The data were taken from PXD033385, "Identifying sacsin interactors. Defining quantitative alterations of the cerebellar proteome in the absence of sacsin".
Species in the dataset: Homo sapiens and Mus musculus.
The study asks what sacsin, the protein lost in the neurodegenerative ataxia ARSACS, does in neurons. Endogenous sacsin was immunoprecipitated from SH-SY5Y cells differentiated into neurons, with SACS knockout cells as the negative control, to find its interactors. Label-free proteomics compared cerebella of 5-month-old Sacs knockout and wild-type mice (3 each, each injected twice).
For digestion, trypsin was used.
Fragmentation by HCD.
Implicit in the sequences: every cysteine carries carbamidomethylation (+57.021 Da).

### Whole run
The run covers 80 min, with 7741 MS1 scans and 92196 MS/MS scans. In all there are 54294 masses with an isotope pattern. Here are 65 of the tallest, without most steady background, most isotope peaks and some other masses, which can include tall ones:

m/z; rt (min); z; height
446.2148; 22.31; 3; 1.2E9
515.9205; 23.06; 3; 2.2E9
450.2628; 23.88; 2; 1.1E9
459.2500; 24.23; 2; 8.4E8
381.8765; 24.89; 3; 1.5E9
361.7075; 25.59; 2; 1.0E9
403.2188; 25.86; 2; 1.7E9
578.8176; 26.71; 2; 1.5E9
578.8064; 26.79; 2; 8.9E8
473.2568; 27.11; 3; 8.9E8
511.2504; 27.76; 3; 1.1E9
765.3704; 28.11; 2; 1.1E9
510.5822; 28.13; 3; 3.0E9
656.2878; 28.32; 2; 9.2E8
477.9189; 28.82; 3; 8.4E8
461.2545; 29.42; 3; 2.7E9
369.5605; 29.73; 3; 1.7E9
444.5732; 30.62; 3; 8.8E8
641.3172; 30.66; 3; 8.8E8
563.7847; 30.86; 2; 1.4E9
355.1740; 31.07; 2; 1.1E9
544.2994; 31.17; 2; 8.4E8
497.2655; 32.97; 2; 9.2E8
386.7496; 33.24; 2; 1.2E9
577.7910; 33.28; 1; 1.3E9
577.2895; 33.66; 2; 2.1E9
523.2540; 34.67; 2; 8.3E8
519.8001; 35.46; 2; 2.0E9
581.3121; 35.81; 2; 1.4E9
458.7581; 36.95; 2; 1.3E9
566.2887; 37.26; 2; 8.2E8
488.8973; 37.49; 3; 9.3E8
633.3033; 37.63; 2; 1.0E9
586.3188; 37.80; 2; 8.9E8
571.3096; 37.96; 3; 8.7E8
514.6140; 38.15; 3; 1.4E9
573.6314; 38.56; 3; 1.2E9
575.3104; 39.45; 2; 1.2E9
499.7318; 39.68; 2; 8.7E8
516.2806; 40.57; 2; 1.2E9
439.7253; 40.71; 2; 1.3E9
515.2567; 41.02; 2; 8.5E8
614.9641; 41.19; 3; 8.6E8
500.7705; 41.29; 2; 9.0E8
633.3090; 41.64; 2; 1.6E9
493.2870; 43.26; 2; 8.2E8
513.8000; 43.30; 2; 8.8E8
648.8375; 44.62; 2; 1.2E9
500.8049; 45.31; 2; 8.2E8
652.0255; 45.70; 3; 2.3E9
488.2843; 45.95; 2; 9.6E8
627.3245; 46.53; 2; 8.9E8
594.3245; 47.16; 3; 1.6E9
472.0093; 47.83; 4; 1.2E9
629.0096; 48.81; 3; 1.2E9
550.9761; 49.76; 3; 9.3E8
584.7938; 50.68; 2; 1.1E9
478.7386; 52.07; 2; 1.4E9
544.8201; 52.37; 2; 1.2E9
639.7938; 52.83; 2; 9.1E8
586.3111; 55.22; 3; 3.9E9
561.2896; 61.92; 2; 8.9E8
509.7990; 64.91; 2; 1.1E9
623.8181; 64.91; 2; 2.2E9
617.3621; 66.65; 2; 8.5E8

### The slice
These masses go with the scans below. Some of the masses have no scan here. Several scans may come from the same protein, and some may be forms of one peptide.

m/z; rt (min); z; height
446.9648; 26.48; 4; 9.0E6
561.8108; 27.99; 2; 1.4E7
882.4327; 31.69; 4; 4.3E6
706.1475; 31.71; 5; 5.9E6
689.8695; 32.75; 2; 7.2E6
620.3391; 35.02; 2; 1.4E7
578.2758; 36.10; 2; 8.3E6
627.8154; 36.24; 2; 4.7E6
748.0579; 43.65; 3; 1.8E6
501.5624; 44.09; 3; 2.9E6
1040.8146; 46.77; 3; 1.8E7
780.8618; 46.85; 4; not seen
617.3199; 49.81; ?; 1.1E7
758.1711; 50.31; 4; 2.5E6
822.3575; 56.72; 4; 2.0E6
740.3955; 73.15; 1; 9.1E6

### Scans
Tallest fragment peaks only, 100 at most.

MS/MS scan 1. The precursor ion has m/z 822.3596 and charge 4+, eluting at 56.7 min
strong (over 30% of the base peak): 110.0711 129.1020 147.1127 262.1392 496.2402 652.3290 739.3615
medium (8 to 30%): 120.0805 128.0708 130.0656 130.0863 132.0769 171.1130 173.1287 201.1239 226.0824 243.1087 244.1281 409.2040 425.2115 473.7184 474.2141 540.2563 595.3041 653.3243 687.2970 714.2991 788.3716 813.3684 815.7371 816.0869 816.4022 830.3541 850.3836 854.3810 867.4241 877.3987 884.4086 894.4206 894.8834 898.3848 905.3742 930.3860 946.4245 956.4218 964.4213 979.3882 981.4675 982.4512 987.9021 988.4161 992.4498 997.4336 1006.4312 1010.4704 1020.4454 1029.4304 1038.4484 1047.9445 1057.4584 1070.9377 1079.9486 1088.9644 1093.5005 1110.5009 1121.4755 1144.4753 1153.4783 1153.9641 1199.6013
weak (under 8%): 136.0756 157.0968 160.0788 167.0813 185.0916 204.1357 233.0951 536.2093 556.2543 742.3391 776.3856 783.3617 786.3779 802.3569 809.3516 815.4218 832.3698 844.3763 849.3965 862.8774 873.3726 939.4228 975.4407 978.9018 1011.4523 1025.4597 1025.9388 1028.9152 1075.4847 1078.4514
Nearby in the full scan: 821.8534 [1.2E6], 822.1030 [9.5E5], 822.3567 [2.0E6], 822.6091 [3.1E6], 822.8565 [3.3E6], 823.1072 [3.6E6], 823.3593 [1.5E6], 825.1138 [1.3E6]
Marked peaks:
739.3615	y7
652.3290	y6
496.2402	y4
129.1020	y1-H2O
110.0711	imm(H)
147.1127	y1
262.1392	y2
850.3836	y8-NH3
981.4675	y9
1029.4304	b17-H2O(2+)
120.0805	imm(F)
987.9021	b16(2+)
867.4241	y8
1079.9486	b18-H2O(2+)
243.1087	int NQ
1153.4783	b19(2+)
173.1287	int TV-CO
130.0863	y1-NH3
930.3860	b15(2+)
964.4213	y9-NH3
687.2970	b6
595.3041	y5
540.2563	b5
1144.4753	b19-H2O(2+)
1088.9644	b18(2+)
1093.5005	y10-NH3
1110.5009	y10
244.1281	y2-H2O
1038.4484	b17(2+)
409.2040	y3
979.3882	b16-NH3(2+)
830.3541	b13(2+)
425.2115	y8-H2O(2+)
894.8834	b14(2+)
201.1239	int TV
905.3742	b7
171.1130	int VA
978.9018	b16-H2O(2+)
233.0951	b2
939.4228	y17(2+)
849.3965	y8-H2O
157.0968	int GV
Ranked matches:
#1 MTVAHM[Oxidation]W[Dioxidation]FDNQIHEADTTENQSGVSFDK 25%
#2 M[Oxidation]TVAHMW[Dioxidation]FDNQIHEADTTENQSGVSFDK 10%
#3 MTVAH[Oxidation]MW[Dioxidation]FDNQIHEADTTENQSGVSFDK 10%
#4 anything else 55%

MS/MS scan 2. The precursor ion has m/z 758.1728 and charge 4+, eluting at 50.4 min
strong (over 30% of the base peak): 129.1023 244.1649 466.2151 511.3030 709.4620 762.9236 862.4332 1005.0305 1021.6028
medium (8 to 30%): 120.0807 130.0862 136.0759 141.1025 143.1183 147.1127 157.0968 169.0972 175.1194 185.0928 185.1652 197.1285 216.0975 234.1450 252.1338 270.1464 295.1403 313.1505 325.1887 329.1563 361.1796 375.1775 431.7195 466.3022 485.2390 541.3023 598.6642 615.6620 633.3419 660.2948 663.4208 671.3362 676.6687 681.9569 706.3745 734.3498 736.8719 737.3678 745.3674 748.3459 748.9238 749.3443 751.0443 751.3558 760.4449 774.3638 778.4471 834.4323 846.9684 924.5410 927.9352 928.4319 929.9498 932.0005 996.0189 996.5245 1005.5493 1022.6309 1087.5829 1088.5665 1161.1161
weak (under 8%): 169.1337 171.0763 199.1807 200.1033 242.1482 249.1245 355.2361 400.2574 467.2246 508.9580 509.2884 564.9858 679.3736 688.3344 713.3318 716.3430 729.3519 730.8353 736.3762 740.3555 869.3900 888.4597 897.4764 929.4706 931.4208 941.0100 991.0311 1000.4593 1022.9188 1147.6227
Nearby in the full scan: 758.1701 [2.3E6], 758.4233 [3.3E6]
Marked peaks:
1021.6028	y10
862.4332	b7
762.9236	b13(2+)
129.1023	y1-H2O
709.4620	y7
244.1649	y2
511.3030	y10(2+)
1005.0305	b18(2+)
466.2151	b4
147.1127	y1
663.4208	int PKPVQI
375.1775	b6(2+)
846.9684	b15(2+)
996.5245	b18-NH3(2+)
706.3745	b12(2+)
932.0005	b17-H2O(2+)
924.5410	y9
431.7195	b7(2+)
749.3443	b6
834.4323	a7
295.1403	int SQP-H2O
329.1563	b3
466.3022	int PVLGV
216.0975	int SQ
141.1025	int PA-CO
270.1464	int PAT
541.3023	b14(3+)
169.0972	int PA
325.1887	int PVQ
313.1505	int SQP
1087.5829	b9
996.0189	b18-H2O(2+)
197.1285	int PV
598.6642	b16(3+)
1161.1161	b21(2+)
157.0968	int GV
633.3419	b11-H2O(2+)
185.0928	int PS
1088.5665	b20-NH3(2+)
252.1338	int PAT-H2O
130.0862	y1-NH3
941.0100	b17(2+)
897.4764	b16(2+)
509.2884	b13(3+)+i
355.2361	y7(2+)
242.1482	int QI
564.9858	b15(3+)
400.2574	y4
169.1337	int PV-CO
508.9580	b13(3+)
Ranked matches:
#1 RGDHPWIPKPVQIPATSQPSQPVLGVPK 99%

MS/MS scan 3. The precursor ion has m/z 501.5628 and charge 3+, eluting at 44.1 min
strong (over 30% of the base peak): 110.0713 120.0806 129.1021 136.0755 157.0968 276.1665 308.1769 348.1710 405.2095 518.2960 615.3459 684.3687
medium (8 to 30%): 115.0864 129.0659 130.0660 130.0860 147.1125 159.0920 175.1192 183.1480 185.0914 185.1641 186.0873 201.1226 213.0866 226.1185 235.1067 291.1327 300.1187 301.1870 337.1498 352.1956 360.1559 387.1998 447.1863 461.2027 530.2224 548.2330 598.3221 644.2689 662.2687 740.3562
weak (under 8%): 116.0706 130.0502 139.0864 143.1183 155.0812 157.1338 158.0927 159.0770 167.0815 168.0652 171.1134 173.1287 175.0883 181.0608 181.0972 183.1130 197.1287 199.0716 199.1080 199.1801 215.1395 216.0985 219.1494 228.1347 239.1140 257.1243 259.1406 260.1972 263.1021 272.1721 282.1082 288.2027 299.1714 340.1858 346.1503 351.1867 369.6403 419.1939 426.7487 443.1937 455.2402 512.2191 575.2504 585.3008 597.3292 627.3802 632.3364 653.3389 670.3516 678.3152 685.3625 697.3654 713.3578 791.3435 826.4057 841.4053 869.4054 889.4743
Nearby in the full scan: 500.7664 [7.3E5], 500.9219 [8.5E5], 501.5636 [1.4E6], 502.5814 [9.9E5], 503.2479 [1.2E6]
Marked peaks:
615.3459	y5
120.0806	imm(F)
348.1710	y6-NH3(2+)
276.1665	y2
308.1769	y5(2+)
518.2960	y4
157.0968	a2
405.2095	y3
175.1192	y1
213.0866	int PD
300.1187	b3
185.0914	b2
387.1998	y3-H2O
235.1067	int DF-CO
530.2224	b5-H2O
447.1863	b4
644.2689	b6-H2O
548.2330	b5
461.2027	int PDFT
360.1559	int PDF
598.3221	y5-NH3
419.1939	a4
216.0985	int TN
841.4053	y7
299.1714	y5-H2O(2+)
167.0815	b2-H2O
158.0927	y1-NH3
597.3292	y5-H2O
282.1082	b3-H2O
263.1021	int DF
259.1406	y2-NH3
340.1858	int PLE
Ranked matches:
#1 SPDFTNEN[Ammonia-loss]PLETR 70%
#2 SPDFTN[Ammonia-loss]ENPLETR 5%
#3 anything else 25%

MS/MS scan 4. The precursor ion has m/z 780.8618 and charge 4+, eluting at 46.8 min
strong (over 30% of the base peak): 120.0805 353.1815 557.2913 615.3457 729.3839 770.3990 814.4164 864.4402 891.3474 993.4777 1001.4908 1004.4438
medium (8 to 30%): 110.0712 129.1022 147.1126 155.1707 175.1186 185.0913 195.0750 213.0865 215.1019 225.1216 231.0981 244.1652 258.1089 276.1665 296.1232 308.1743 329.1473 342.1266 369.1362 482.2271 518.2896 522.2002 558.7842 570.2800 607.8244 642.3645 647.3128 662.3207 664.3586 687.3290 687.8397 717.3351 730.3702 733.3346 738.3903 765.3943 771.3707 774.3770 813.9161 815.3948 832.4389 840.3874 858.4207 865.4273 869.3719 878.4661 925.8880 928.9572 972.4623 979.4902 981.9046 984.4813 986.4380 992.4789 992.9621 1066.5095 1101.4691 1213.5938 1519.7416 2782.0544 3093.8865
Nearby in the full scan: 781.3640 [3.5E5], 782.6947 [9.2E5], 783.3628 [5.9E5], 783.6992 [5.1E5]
Marked peaks:
615.3457	y5
1001.4908	y17(2+)
120.0805	imm(F)
729.3839	y6
308.1743	y5(2+)
992.9621	y17-NH3(2+)
972.4623	y8
1101.4691	b11-H2O
992.4789	y17-H2O(2+)
858.4207	y7
175.1186	y1
518.2896	y4
774.3770	b8
276.1665	y2
717.3351	b7
329.1473	b3
215.1019	b2
Ranked matches:
#1 VDNSSLTGESEPQTRSPDFTNENPLETR 90%

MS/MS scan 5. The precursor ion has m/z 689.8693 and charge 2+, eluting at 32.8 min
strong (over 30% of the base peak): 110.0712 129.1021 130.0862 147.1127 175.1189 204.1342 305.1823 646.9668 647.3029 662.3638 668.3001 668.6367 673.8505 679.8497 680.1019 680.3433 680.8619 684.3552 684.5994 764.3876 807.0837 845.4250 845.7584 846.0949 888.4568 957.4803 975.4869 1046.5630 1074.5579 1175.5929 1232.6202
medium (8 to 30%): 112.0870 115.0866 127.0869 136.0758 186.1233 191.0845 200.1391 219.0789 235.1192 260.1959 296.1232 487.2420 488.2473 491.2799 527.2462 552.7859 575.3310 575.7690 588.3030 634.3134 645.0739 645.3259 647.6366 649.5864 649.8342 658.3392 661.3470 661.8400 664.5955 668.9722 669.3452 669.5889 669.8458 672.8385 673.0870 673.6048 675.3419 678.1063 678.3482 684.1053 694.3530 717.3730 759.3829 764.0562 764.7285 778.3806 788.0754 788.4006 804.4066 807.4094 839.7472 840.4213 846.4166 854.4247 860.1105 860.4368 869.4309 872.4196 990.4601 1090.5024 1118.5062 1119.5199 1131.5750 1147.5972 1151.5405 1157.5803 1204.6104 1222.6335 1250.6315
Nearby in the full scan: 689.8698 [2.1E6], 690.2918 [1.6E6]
Marked peaks:
129.1021	y1-H2O
305.1823	y3
1074.5579	b10
204.1342	y2
662.3638	b6
147.1127	y1
1175.5929	b11
1046.5630	a10
975.4869	b9
888.4568	b8
680.8619	precursor-H2O(2+)
957.4803	b9-H2O
130.0862	y1-NH3
1232.6202	b12
588.3030	b11(2+)
645.3259	b6-NH3
717.3730	y7
491.2799	y5
804.4066	y8
112.0870	imm(R-NH3)
575.3310	b5
488.2473	b9(2+)
1222.6335	y12
186.1233	y2-H2O
1157.5803	b11-H2O
1204.6104	y12-H2O
Ranked matches:
#1 RSIFASPESVTGK 99%

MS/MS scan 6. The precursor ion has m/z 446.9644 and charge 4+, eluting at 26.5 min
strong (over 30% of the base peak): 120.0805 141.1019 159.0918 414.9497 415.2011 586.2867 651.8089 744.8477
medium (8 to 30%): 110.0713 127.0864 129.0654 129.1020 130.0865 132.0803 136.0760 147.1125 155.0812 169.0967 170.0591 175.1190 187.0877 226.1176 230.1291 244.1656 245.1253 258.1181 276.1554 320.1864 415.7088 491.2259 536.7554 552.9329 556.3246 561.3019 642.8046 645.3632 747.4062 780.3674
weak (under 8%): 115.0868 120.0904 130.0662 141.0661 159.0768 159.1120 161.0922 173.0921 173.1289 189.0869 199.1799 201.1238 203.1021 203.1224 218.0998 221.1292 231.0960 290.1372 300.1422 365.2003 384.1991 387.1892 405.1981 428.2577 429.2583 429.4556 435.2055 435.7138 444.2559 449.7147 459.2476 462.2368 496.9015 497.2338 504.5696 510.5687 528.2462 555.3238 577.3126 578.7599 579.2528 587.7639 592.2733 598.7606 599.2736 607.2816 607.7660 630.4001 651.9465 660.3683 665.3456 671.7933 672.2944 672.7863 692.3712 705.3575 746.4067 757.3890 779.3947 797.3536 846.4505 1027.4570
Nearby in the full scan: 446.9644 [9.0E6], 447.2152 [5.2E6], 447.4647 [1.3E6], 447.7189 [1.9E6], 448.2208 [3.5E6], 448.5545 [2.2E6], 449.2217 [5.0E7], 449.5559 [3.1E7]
Marked peaks:
651.8089	y11(2+)
414.9497	y14(4+)
415.2011	y14(4+)+i
586.2867	y10(2+)
744.8477	y12(2+)
159.0918	imm(W)
147.1125	y1
129.1020	y1-H2O
129.0654	b2
780.3674	y13(2+)
536.7554	y9(2+)
276.1554	y2
226.1176	b3
642.8046	y11-H2O(2+)
110.0713	imm(H)
130.0865	y1-NH3
552.9329	y14(3+)
405.1981	y3
599.2736	y5
444.2559	int VTRS
497.2338	y12(3+)+i
203.1021	y3(2+)
387.1892	y3-H2O
130.0662	y2-NH3(2+)
496.9015	y12(3+)
528.2462	y9-NH3(2+)
300.1422	y5(2+)
Ranked matches:
#1 AGPAWMVTRSEGHEEK 99%

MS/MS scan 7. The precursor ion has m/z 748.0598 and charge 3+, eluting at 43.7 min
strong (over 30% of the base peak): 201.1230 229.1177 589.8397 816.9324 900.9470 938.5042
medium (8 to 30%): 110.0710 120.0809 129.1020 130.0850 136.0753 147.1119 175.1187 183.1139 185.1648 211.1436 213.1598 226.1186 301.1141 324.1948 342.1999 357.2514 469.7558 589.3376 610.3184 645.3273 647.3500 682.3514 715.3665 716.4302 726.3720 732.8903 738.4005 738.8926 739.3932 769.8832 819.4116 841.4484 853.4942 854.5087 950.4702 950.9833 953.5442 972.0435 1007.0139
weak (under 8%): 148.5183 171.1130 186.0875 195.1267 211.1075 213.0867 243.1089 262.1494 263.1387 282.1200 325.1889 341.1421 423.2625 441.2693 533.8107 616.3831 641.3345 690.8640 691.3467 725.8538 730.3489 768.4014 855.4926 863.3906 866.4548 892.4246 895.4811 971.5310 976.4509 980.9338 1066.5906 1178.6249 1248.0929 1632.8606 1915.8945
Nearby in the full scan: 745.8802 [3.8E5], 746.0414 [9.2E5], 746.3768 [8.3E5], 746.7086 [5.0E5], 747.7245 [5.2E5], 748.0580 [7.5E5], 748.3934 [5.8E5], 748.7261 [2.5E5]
Marked peaks:
816.9324	y16(2+)
732.8903	y14(2+)
129.1020	y1-H2O
357.2514	y3
610.3184	b6
147.1119	y1
301.1141	b3
130.0850	y1-NH3
768.4014	y15(2+)
971.5310	y19(2+)
186.0875	b2
895.4811	y9
1632.8606	y16
866.4548	y17(2+)
Ranked matches:
#1 GQDPLVPAPTKDQGPTAPDPLK 90%
Probably mixed in: EVIVYVDDNQKPPVGEGLNR [z=3] - y1 175.1187, b2 229.1177, b3 342.1999, b4 441.2693, y6 645.3273, y8 841.4484, y9 938.5042

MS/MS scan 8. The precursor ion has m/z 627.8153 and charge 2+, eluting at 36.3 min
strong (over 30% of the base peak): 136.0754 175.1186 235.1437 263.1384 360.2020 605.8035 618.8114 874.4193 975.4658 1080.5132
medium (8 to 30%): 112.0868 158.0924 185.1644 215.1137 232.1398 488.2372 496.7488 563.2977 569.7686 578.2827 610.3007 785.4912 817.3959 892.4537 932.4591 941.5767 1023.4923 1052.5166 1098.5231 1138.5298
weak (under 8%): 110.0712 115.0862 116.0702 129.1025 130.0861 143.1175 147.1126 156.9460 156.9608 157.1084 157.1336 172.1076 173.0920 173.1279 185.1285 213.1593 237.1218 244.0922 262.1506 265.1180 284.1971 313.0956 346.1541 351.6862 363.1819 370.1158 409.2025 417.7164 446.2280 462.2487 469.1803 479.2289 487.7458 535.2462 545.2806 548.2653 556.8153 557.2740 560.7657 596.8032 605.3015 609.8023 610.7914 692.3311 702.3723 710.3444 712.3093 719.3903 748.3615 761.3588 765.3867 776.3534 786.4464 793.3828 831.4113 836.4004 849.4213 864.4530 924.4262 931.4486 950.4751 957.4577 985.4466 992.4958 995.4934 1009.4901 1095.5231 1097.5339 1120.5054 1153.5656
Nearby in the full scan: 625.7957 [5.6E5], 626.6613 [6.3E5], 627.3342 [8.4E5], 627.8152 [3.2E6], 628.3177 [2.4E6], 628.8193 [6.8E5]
Marked peaks:
975.4658	y9-NH3
360.2020	y6(2+)
235.1437	a2
136.0754	imm(Y)
618.8114	precursor-H2O(2+)
874.4193	y8-NH3
175.1186	y1
1080.5132	b10
263.1384	b2
1138.5298	y10-NH3
488.2372	y9-NH3(2+)
563.2977	y5
1023.4923	b9
496.7488	y9(2+)
578.2827	y10(2+)
892.4537	b8
569.7686	y10-NH3(2+)
112.0868	imm(R-NH3)
232.1398	y2
215.1137	y2-NH3
158.0924	y1-NH3
1052.5166	a10
817.3959	y7-NH3
446.2280	y8(2+)
363.1819	y3
462.2487	y4
346.1541	y3-NH3
702.3723	y6-NH3
692.3311	b6
864.4530	a8
265.1180	int YT
793.3828	b7
995.4934	a9
992.4958	y9
409.2025	y7-NH3(2+)
237.1218	int YT-CO
487.7458	y9-H2O(2+)
765.3867	a7
157.1084	y1-H2O
351.6862	y6-NH3(2+)
719.3903	y6
545.2806	y5-H2O
776.3534	b7-NH3
417.7164	y7(2+)
Ranked matches:
#1 VYTGDRTVMGR 99%

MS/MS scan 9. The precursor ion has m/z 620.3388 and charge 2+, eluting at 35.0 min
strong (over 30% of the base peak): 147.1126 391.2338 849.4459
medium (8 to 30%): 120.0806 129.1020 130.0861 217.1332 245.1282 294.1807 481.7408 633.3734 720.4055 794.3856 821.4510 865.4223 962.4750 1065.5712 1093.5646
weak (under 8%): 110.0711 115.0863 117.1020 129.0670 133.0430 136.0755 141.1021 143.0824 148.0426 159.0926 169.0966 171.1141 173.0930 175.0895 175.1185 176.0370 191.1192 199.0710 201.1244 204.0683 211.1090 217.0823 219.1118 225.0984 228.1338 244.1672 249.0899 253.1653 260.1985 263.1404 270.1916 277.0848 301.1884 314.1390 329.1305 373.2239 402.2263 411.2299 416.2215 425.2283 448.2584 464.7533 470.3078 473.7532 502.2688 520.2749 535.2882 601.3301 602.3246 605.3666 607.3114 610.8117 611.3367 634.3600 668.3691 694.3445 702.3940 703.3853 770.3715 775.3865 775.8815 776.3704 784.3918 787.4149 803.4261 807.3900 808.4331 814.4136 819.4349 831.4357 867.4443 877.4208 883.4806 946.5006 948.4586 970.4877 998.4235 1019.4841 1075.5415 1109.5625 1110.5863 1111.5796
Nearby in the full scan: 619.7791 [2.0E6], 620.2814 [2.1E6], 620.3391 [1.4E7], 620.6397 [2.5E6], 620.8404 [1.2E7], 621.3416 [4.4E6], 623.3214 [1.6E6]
Marked peaks:
849.4459	b7
391.2338	y3
147.1126	y1
129.1020	y1-H2O
821.4510	a7
1093.5646	b9
1065.5712	a9
130.0861	y1-NH3
217.1332	int PF-CO
720.4055	b6
294.1807	y2
245.1282	int PF
633.3734	b5
120.0806	imm(F)
136.0755	imm(Y)
611.3367	precursor-H2O(2+)
970.4877	y8
253.1653	b2-NH3
831.4357	b7-H2O
702.3940	b6-H2O
416.2215	b7-H2O(2+)
946.5006	b8
470.3078	b4
770.3715	y6
473.7532	b8(2+)
217.0823	int SE
270.1916	b2
373.2239	y3-H2O
607.3114	y5
199.0710	int SE-H2O
1109.5625	y9-NH3
425.2283	b7(2+)
502.2688	y4-H2O
201.1244	int SL
703.3853	b6-NH3
520.2749	y4
464.7533	b8-H2O(2+)
Ranked matches:
#1 IRSLYSEPFK 99%

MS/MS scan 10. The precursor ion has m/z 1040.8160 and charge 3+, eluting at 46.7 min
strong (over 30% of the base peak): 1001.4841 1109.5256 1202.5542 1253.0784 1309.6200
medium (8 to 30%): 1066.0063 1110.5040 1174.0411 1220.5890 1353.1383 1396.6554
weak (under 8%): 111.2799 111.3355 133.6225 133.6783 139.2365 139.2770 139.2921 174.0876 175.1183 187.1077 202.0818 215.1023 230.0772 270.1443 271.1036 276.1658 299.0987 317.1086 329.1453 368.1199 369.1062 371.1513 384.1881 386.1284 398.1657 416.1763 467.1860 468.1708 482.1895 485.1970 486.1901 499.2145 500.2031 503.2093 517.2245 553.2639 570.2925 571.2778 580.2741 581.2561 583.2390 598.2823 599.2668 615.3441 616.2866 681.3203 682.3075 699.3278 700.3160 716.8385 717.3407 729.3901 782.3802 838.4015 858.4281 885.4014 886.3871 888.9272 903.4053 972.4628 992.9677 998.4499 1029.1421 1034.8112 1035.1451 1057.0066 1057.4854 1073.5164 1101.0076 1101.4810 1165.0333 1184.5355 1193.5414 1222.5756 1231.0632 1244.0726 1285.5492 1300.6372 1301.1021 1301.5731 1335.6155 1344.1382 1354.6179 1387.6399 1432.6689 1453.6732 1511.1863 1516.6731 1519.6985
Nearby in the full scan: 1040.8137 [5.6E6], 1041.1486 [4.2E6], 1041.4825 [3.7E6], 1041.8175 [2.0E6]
The same neutral mass as scan 4, at another charge and at about the same time. Recurring here: that scan's b3, b7, y1, y2, y5, y6, y7 and y17(2+).
Marked peaks:
1253.0784	y22(2+)
1202.5542	y21(2+)
1001.4841	y17(2+)
1109.5256	y19(2+)
1309.6200	y23(2+)
1353.1383	y24(2+)
1174.0411	y20(2+)
1396.6554	y25(2+)
1220.5890	y10
1066.0063	y18(2+)
276.1658	y2
215.1023	b2
329.1453	b3
1244.0726	y22-H2O(2+)
202.0818	int NS
485.1970	b5-H2O
598.2823	b6-H2O
729.3901	y6
1073.5164	y9
1432.6689	y12
615.3441	y5
416.1763	b4
888.9272	y15(2+)
1453.6732	y26(2+)
1301.1021	y23-NH3(2+)
1035.1451	precursor-NH3(3+)
1193.5414	y21-H2O(2+)
717.3407	b7
599.2668	b6-NH3
838.4015	y14(2+)
1511.1863	y27(2+)
700.3160	b7-NH3
992.9677	y17-NH3(2+)
503.2093	b5
1344.1382	y24-H2O(2+)
699.3278	b7-H2O
187.1077	a2
230.0772	int DN
175.1183	y1
317.1086	int DNS
398.1657	b4-H2O
858.4281	y7
1057.4854	y18-NH3(2+)
903.4053	b9
885.4014	b9-H2O
1387.6399	y25-H2O(2+)
1165.0333	y20-H2O(2+)
1519.6985	y13
1335.6155	y11
716.8385	y12(2+)
1034.8112	precursor-H2O(3+)
1101.0076	y19-NH3(2+)
1057.0066	y18-H2O(2+)
174.0876	int NS-CO
299.0987	int DNS-H2O
Ranked matches:
#1 VDNSSLTGESEPQTRSPDFTNENPLETR 99%

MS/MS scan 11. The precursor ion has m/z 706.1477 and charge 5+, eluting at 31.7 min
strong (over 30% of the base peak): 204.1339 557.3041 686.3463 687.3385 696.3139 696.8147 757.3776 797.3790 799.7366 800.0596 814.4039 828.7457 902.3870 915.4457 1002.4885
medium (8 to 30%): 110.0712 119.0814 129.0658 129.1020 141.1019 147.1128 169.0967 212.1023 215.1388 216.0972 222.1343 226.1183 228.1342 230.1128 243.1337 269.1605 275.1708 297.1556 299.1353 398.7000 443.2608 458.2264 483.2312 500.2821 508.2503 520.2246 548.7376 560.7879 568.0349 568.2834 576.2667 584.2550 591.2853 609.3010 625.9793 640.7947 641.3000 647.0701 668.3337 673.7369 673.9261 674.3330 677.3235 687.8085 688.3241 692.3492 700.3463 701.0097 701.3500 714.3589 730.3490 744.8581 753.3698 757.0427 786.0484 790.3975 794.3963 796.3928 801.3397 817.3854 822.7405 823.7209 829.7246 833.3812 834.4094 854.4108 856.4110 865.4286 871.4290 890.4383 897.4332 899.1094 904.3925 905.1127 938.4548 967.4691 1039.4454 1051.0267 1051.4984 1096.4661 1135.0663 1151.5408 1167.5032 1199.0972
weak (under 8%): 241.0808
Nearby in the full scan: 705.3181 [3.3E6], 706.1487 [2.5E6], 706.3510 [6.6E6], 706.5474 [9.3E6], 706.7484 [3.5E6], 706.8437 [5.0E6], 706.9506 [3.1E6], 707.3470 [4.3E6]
Marked peaks:
686.3463	y8
557.3041	y7
799.7366	b22(3+)
915.4457	y10
1002.4885	b18(2+)
757.3776	b21(3+)+i
828.7457	b23(3+)
814.4039	b8
797.3790	y9-NH3
204.1339	y2
871.4290	b24(3+)
226.1183	b3
757.0427	b21(3+)
275.1708	y3
668.3337	y8-H2O
297.1556	b4
701.3500	b19(3+)+i
753.3698	y16-H2O(2+)
443.2608	y5
230.1128	int QT
500.2821	y6
129.0658	b2
129.1020	y1-H2O
269.1605	a4
483.2312	b5
609.3010	int PPAQSQ
110.0712	imm(H)
905.1127	b25(3+)
701.0097	b19(3+)
398.7000	y9-H2O(2+)
833.3812	b15(2+)
147.1128	y1
141.1019	int PA-CO
216.0972	int QS
897.4332	b16(2+)
458.2264	y10(2+)
1135.0663	b21(2+)
796.3928	b8-H2O
1051.0267	b19(2+)
212.1023	int GGP
1199.0972	b22(2+)
169.0967	int PA
222.1343	y5(2+)
Ranked matches:
#1 AGPAWMVTRNEGHEEKPLPPAQSQTQEGGPAAGK 99%

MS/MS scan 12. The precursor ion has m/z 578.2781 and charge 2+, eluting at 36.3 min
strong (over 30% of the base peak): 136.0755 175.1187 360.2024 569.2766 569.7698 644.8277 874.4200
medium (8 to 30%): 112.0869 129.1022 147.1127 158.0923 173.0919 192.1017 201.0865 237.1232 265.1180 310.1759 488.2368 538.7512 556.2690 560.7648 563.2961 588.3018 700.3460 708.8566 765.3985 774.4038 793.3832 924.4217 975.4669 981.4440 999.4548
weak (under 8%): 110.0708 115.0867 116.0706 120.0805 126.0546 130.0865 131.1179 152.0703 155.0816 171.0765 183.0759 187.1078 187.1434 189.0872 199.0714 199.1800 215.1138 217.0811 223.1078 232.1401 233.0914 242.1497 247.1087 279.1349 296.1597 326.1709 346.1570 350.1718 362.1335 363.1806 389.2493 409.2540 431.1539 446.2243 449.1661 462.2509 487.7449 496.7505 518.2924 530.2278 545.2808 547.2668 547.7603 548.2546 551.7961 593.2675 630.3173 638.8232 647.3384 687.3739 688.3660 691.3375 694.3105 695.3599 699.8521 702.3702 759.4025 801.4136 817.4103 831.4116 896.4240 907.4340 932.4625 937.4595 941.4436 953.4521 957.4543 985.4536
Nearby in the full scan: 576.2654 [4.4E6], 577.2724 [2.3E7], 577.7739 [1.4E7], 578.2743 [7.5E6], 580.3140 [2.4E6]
Relative to scan 8, this peptide measures about 99.07 Da lighter. Shared peaks include scan 8's y1, y2, y3, y4, y5, y6(2+), y8(2+) and y9(2+). Moved by the same mass: scan 8's b6 to 593.2675 (b5 here), b7 to 694.3105 (b6 here), b8 to 793.3832 (b7 here), b9 to 924.4217 (b8 here), b10 to 981.4440 (b9 here).
Marked peaks:
136.0755	imm(Y)
360.2024	y6(2+)
874.4200	y8-NH3
569.7698	precursor-NH3(2+)
569.2766	precursor-H2O(2+)
175.1187	y1
975.4669	y9-NH3
237.1232	a2
981.4440	b9
563.2961	y5
265.1180	b2
924.4217	b8
793.3832	b7
488.2368	y9-NH3(2+)
158.0923	y1-NH3
112.0869	imm(R-NH3)
496.7505	y9(2+)
215.1138	y2-NH3
232.1401	y2
363.1806	y3
702.3702	y6-NH3
462.2509	y4
593.2675	b5
446.2243	y8(2+)
346.1570	y3-NH3
953.4521	a9
247.1087	b2-H2O
896.4240	a8
487.7449	y9-H2O(2+)
545.2808	y5-H2O
694.3105	b6
Ranked matches:
#1 YTGDRTVMGR 90%

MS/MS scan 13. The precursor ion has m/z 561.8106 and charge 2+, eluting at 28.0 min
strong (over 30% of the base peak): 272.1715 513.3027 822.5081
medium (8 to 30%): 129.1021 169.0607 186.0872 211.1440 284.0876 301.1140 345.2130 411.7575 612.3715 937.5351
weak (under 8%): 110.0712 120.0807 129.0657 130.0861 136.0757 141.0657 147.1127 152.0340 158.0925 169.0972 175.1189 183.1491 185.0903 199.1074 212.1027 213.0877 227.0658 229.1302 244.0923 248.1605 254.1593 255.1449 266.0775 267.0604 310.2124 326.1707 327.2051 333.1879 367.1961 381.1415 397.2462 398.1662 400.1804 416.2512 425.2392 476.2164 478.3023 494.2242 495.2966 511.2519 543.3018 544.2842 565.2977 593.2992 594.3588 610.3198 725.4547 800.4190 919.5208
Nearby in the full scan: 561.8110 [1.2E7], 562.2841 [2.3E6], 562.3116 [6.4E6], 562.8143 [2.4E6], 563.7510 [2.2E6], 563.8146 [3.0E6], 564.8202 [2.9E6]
Relative to scan 7, the neutral mass is about 1119.55 Da lighter. Recurring here: that scan's b2, b3, b6 and y1. Moved by the same mass, divided by the ion's charge: that scan's y16 to 513.3027 (y5 here), y19(2+) to 411.7575 (y8(2+) here).
Marked peaks:
513.3027	y5
822.5081	y8
186.0872	b2
345.2130	y3
937.5351	y9
169.0607	b2-NH3
612.3715	y6
284.0876	b3-NH3
211.1440	int PL
301.1140	b3
411.7575	y8(2+)
129.1021	y1-H2O
326.1707	int DPL
183.1491	int PL-CO
725.4547	y7
310.2124	int PLV
610.3198	b6
147.1127	y1
425.2392	int DPLV
416.2512	y4
158.0925	a2
478.3023	int PLVPA
327.2051	y3-H2O
244.0923	int QD
213.0877	int DP
495.2966	y5-H2O
130.0861	y1-NH3
367.1961	int PAPT
511.2519	b5
199.1074	int PT
381.1415	b4-NH3
169.0972	int PA
919.5208	y9-H2O
185.0903	int DP-CO
248.1605	y2
398.1662	b4
594.3588	y6-H2O
494.2242	b5-NH3
Ranked matches:
#1 GQDPLVPAPTK 99%

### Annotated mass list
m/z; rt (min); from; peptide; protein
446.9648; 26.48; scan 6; AGPAWMVTRSEGHEEK; Map6
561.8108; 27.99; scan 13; GQDPLVPAPTK; Map6
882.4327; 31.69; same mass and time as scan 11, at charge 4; AGPAWMVTRNEGHEEKPLPPAQSQTQEGGPAAGK; Map6
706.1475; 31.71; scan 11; AGPAWMVTRNEGHEEKPLPPAQSQTQEGGPAAGK; Map6
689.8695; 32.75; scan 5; RSIFASPESVTGK; Smndc1
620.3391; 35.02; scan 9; IRSLYSEPFK; Map6
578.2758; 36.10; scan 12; YTGDRTVMGR; Atp1a1
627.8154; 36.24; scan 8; VYTGDRTVMGR; Atp1a1
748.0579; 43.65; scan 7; GQDPLVPAPTKDQGPTAPDPLK; Map6
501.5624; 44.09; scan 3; SPDFTNEN[Ammonia-loss]PLETR (uncertain); Atp1a1, if the peptide is right
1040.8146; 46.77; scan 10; VDNSSLTGESEPQTRSPDFTNENPLETR; Atp1a1
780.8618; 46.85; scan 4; VDNSSLTGESEPQTRSPDFTNENPLETR; Atp1a1
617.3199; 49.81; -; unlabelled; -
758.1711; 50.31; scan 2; RGDHPWIPKPVQIPATSQPSQPVLGVPK; Map6
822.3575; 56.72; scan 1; MTVAHM[Oxidation]W[Dioxidation]FDNQIHEADTTENQSGVSFDK (only a guess); Atp1a1, if the peptide is right
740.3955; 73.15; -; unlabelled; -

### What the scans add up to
- Scans 2, 6, 7, 9, 11 and 13: 6 peptides of Microtubule-associated protein 6 (Map6, Q7TSJ2). These scans cover residues 166-193, 239-272, 285-300, 489-498 and 852-873 of its 906 residues.
- Scans 4, 8, 10 and 12: 3 peptides of Sodium/potassium-transporting ATPase subunit alpha-1 (Atp1a1, Q8VDN2). These scans cover residues 213-240 and 259-269 of its 1023 residues. Scans 1 and 3 may belong here too.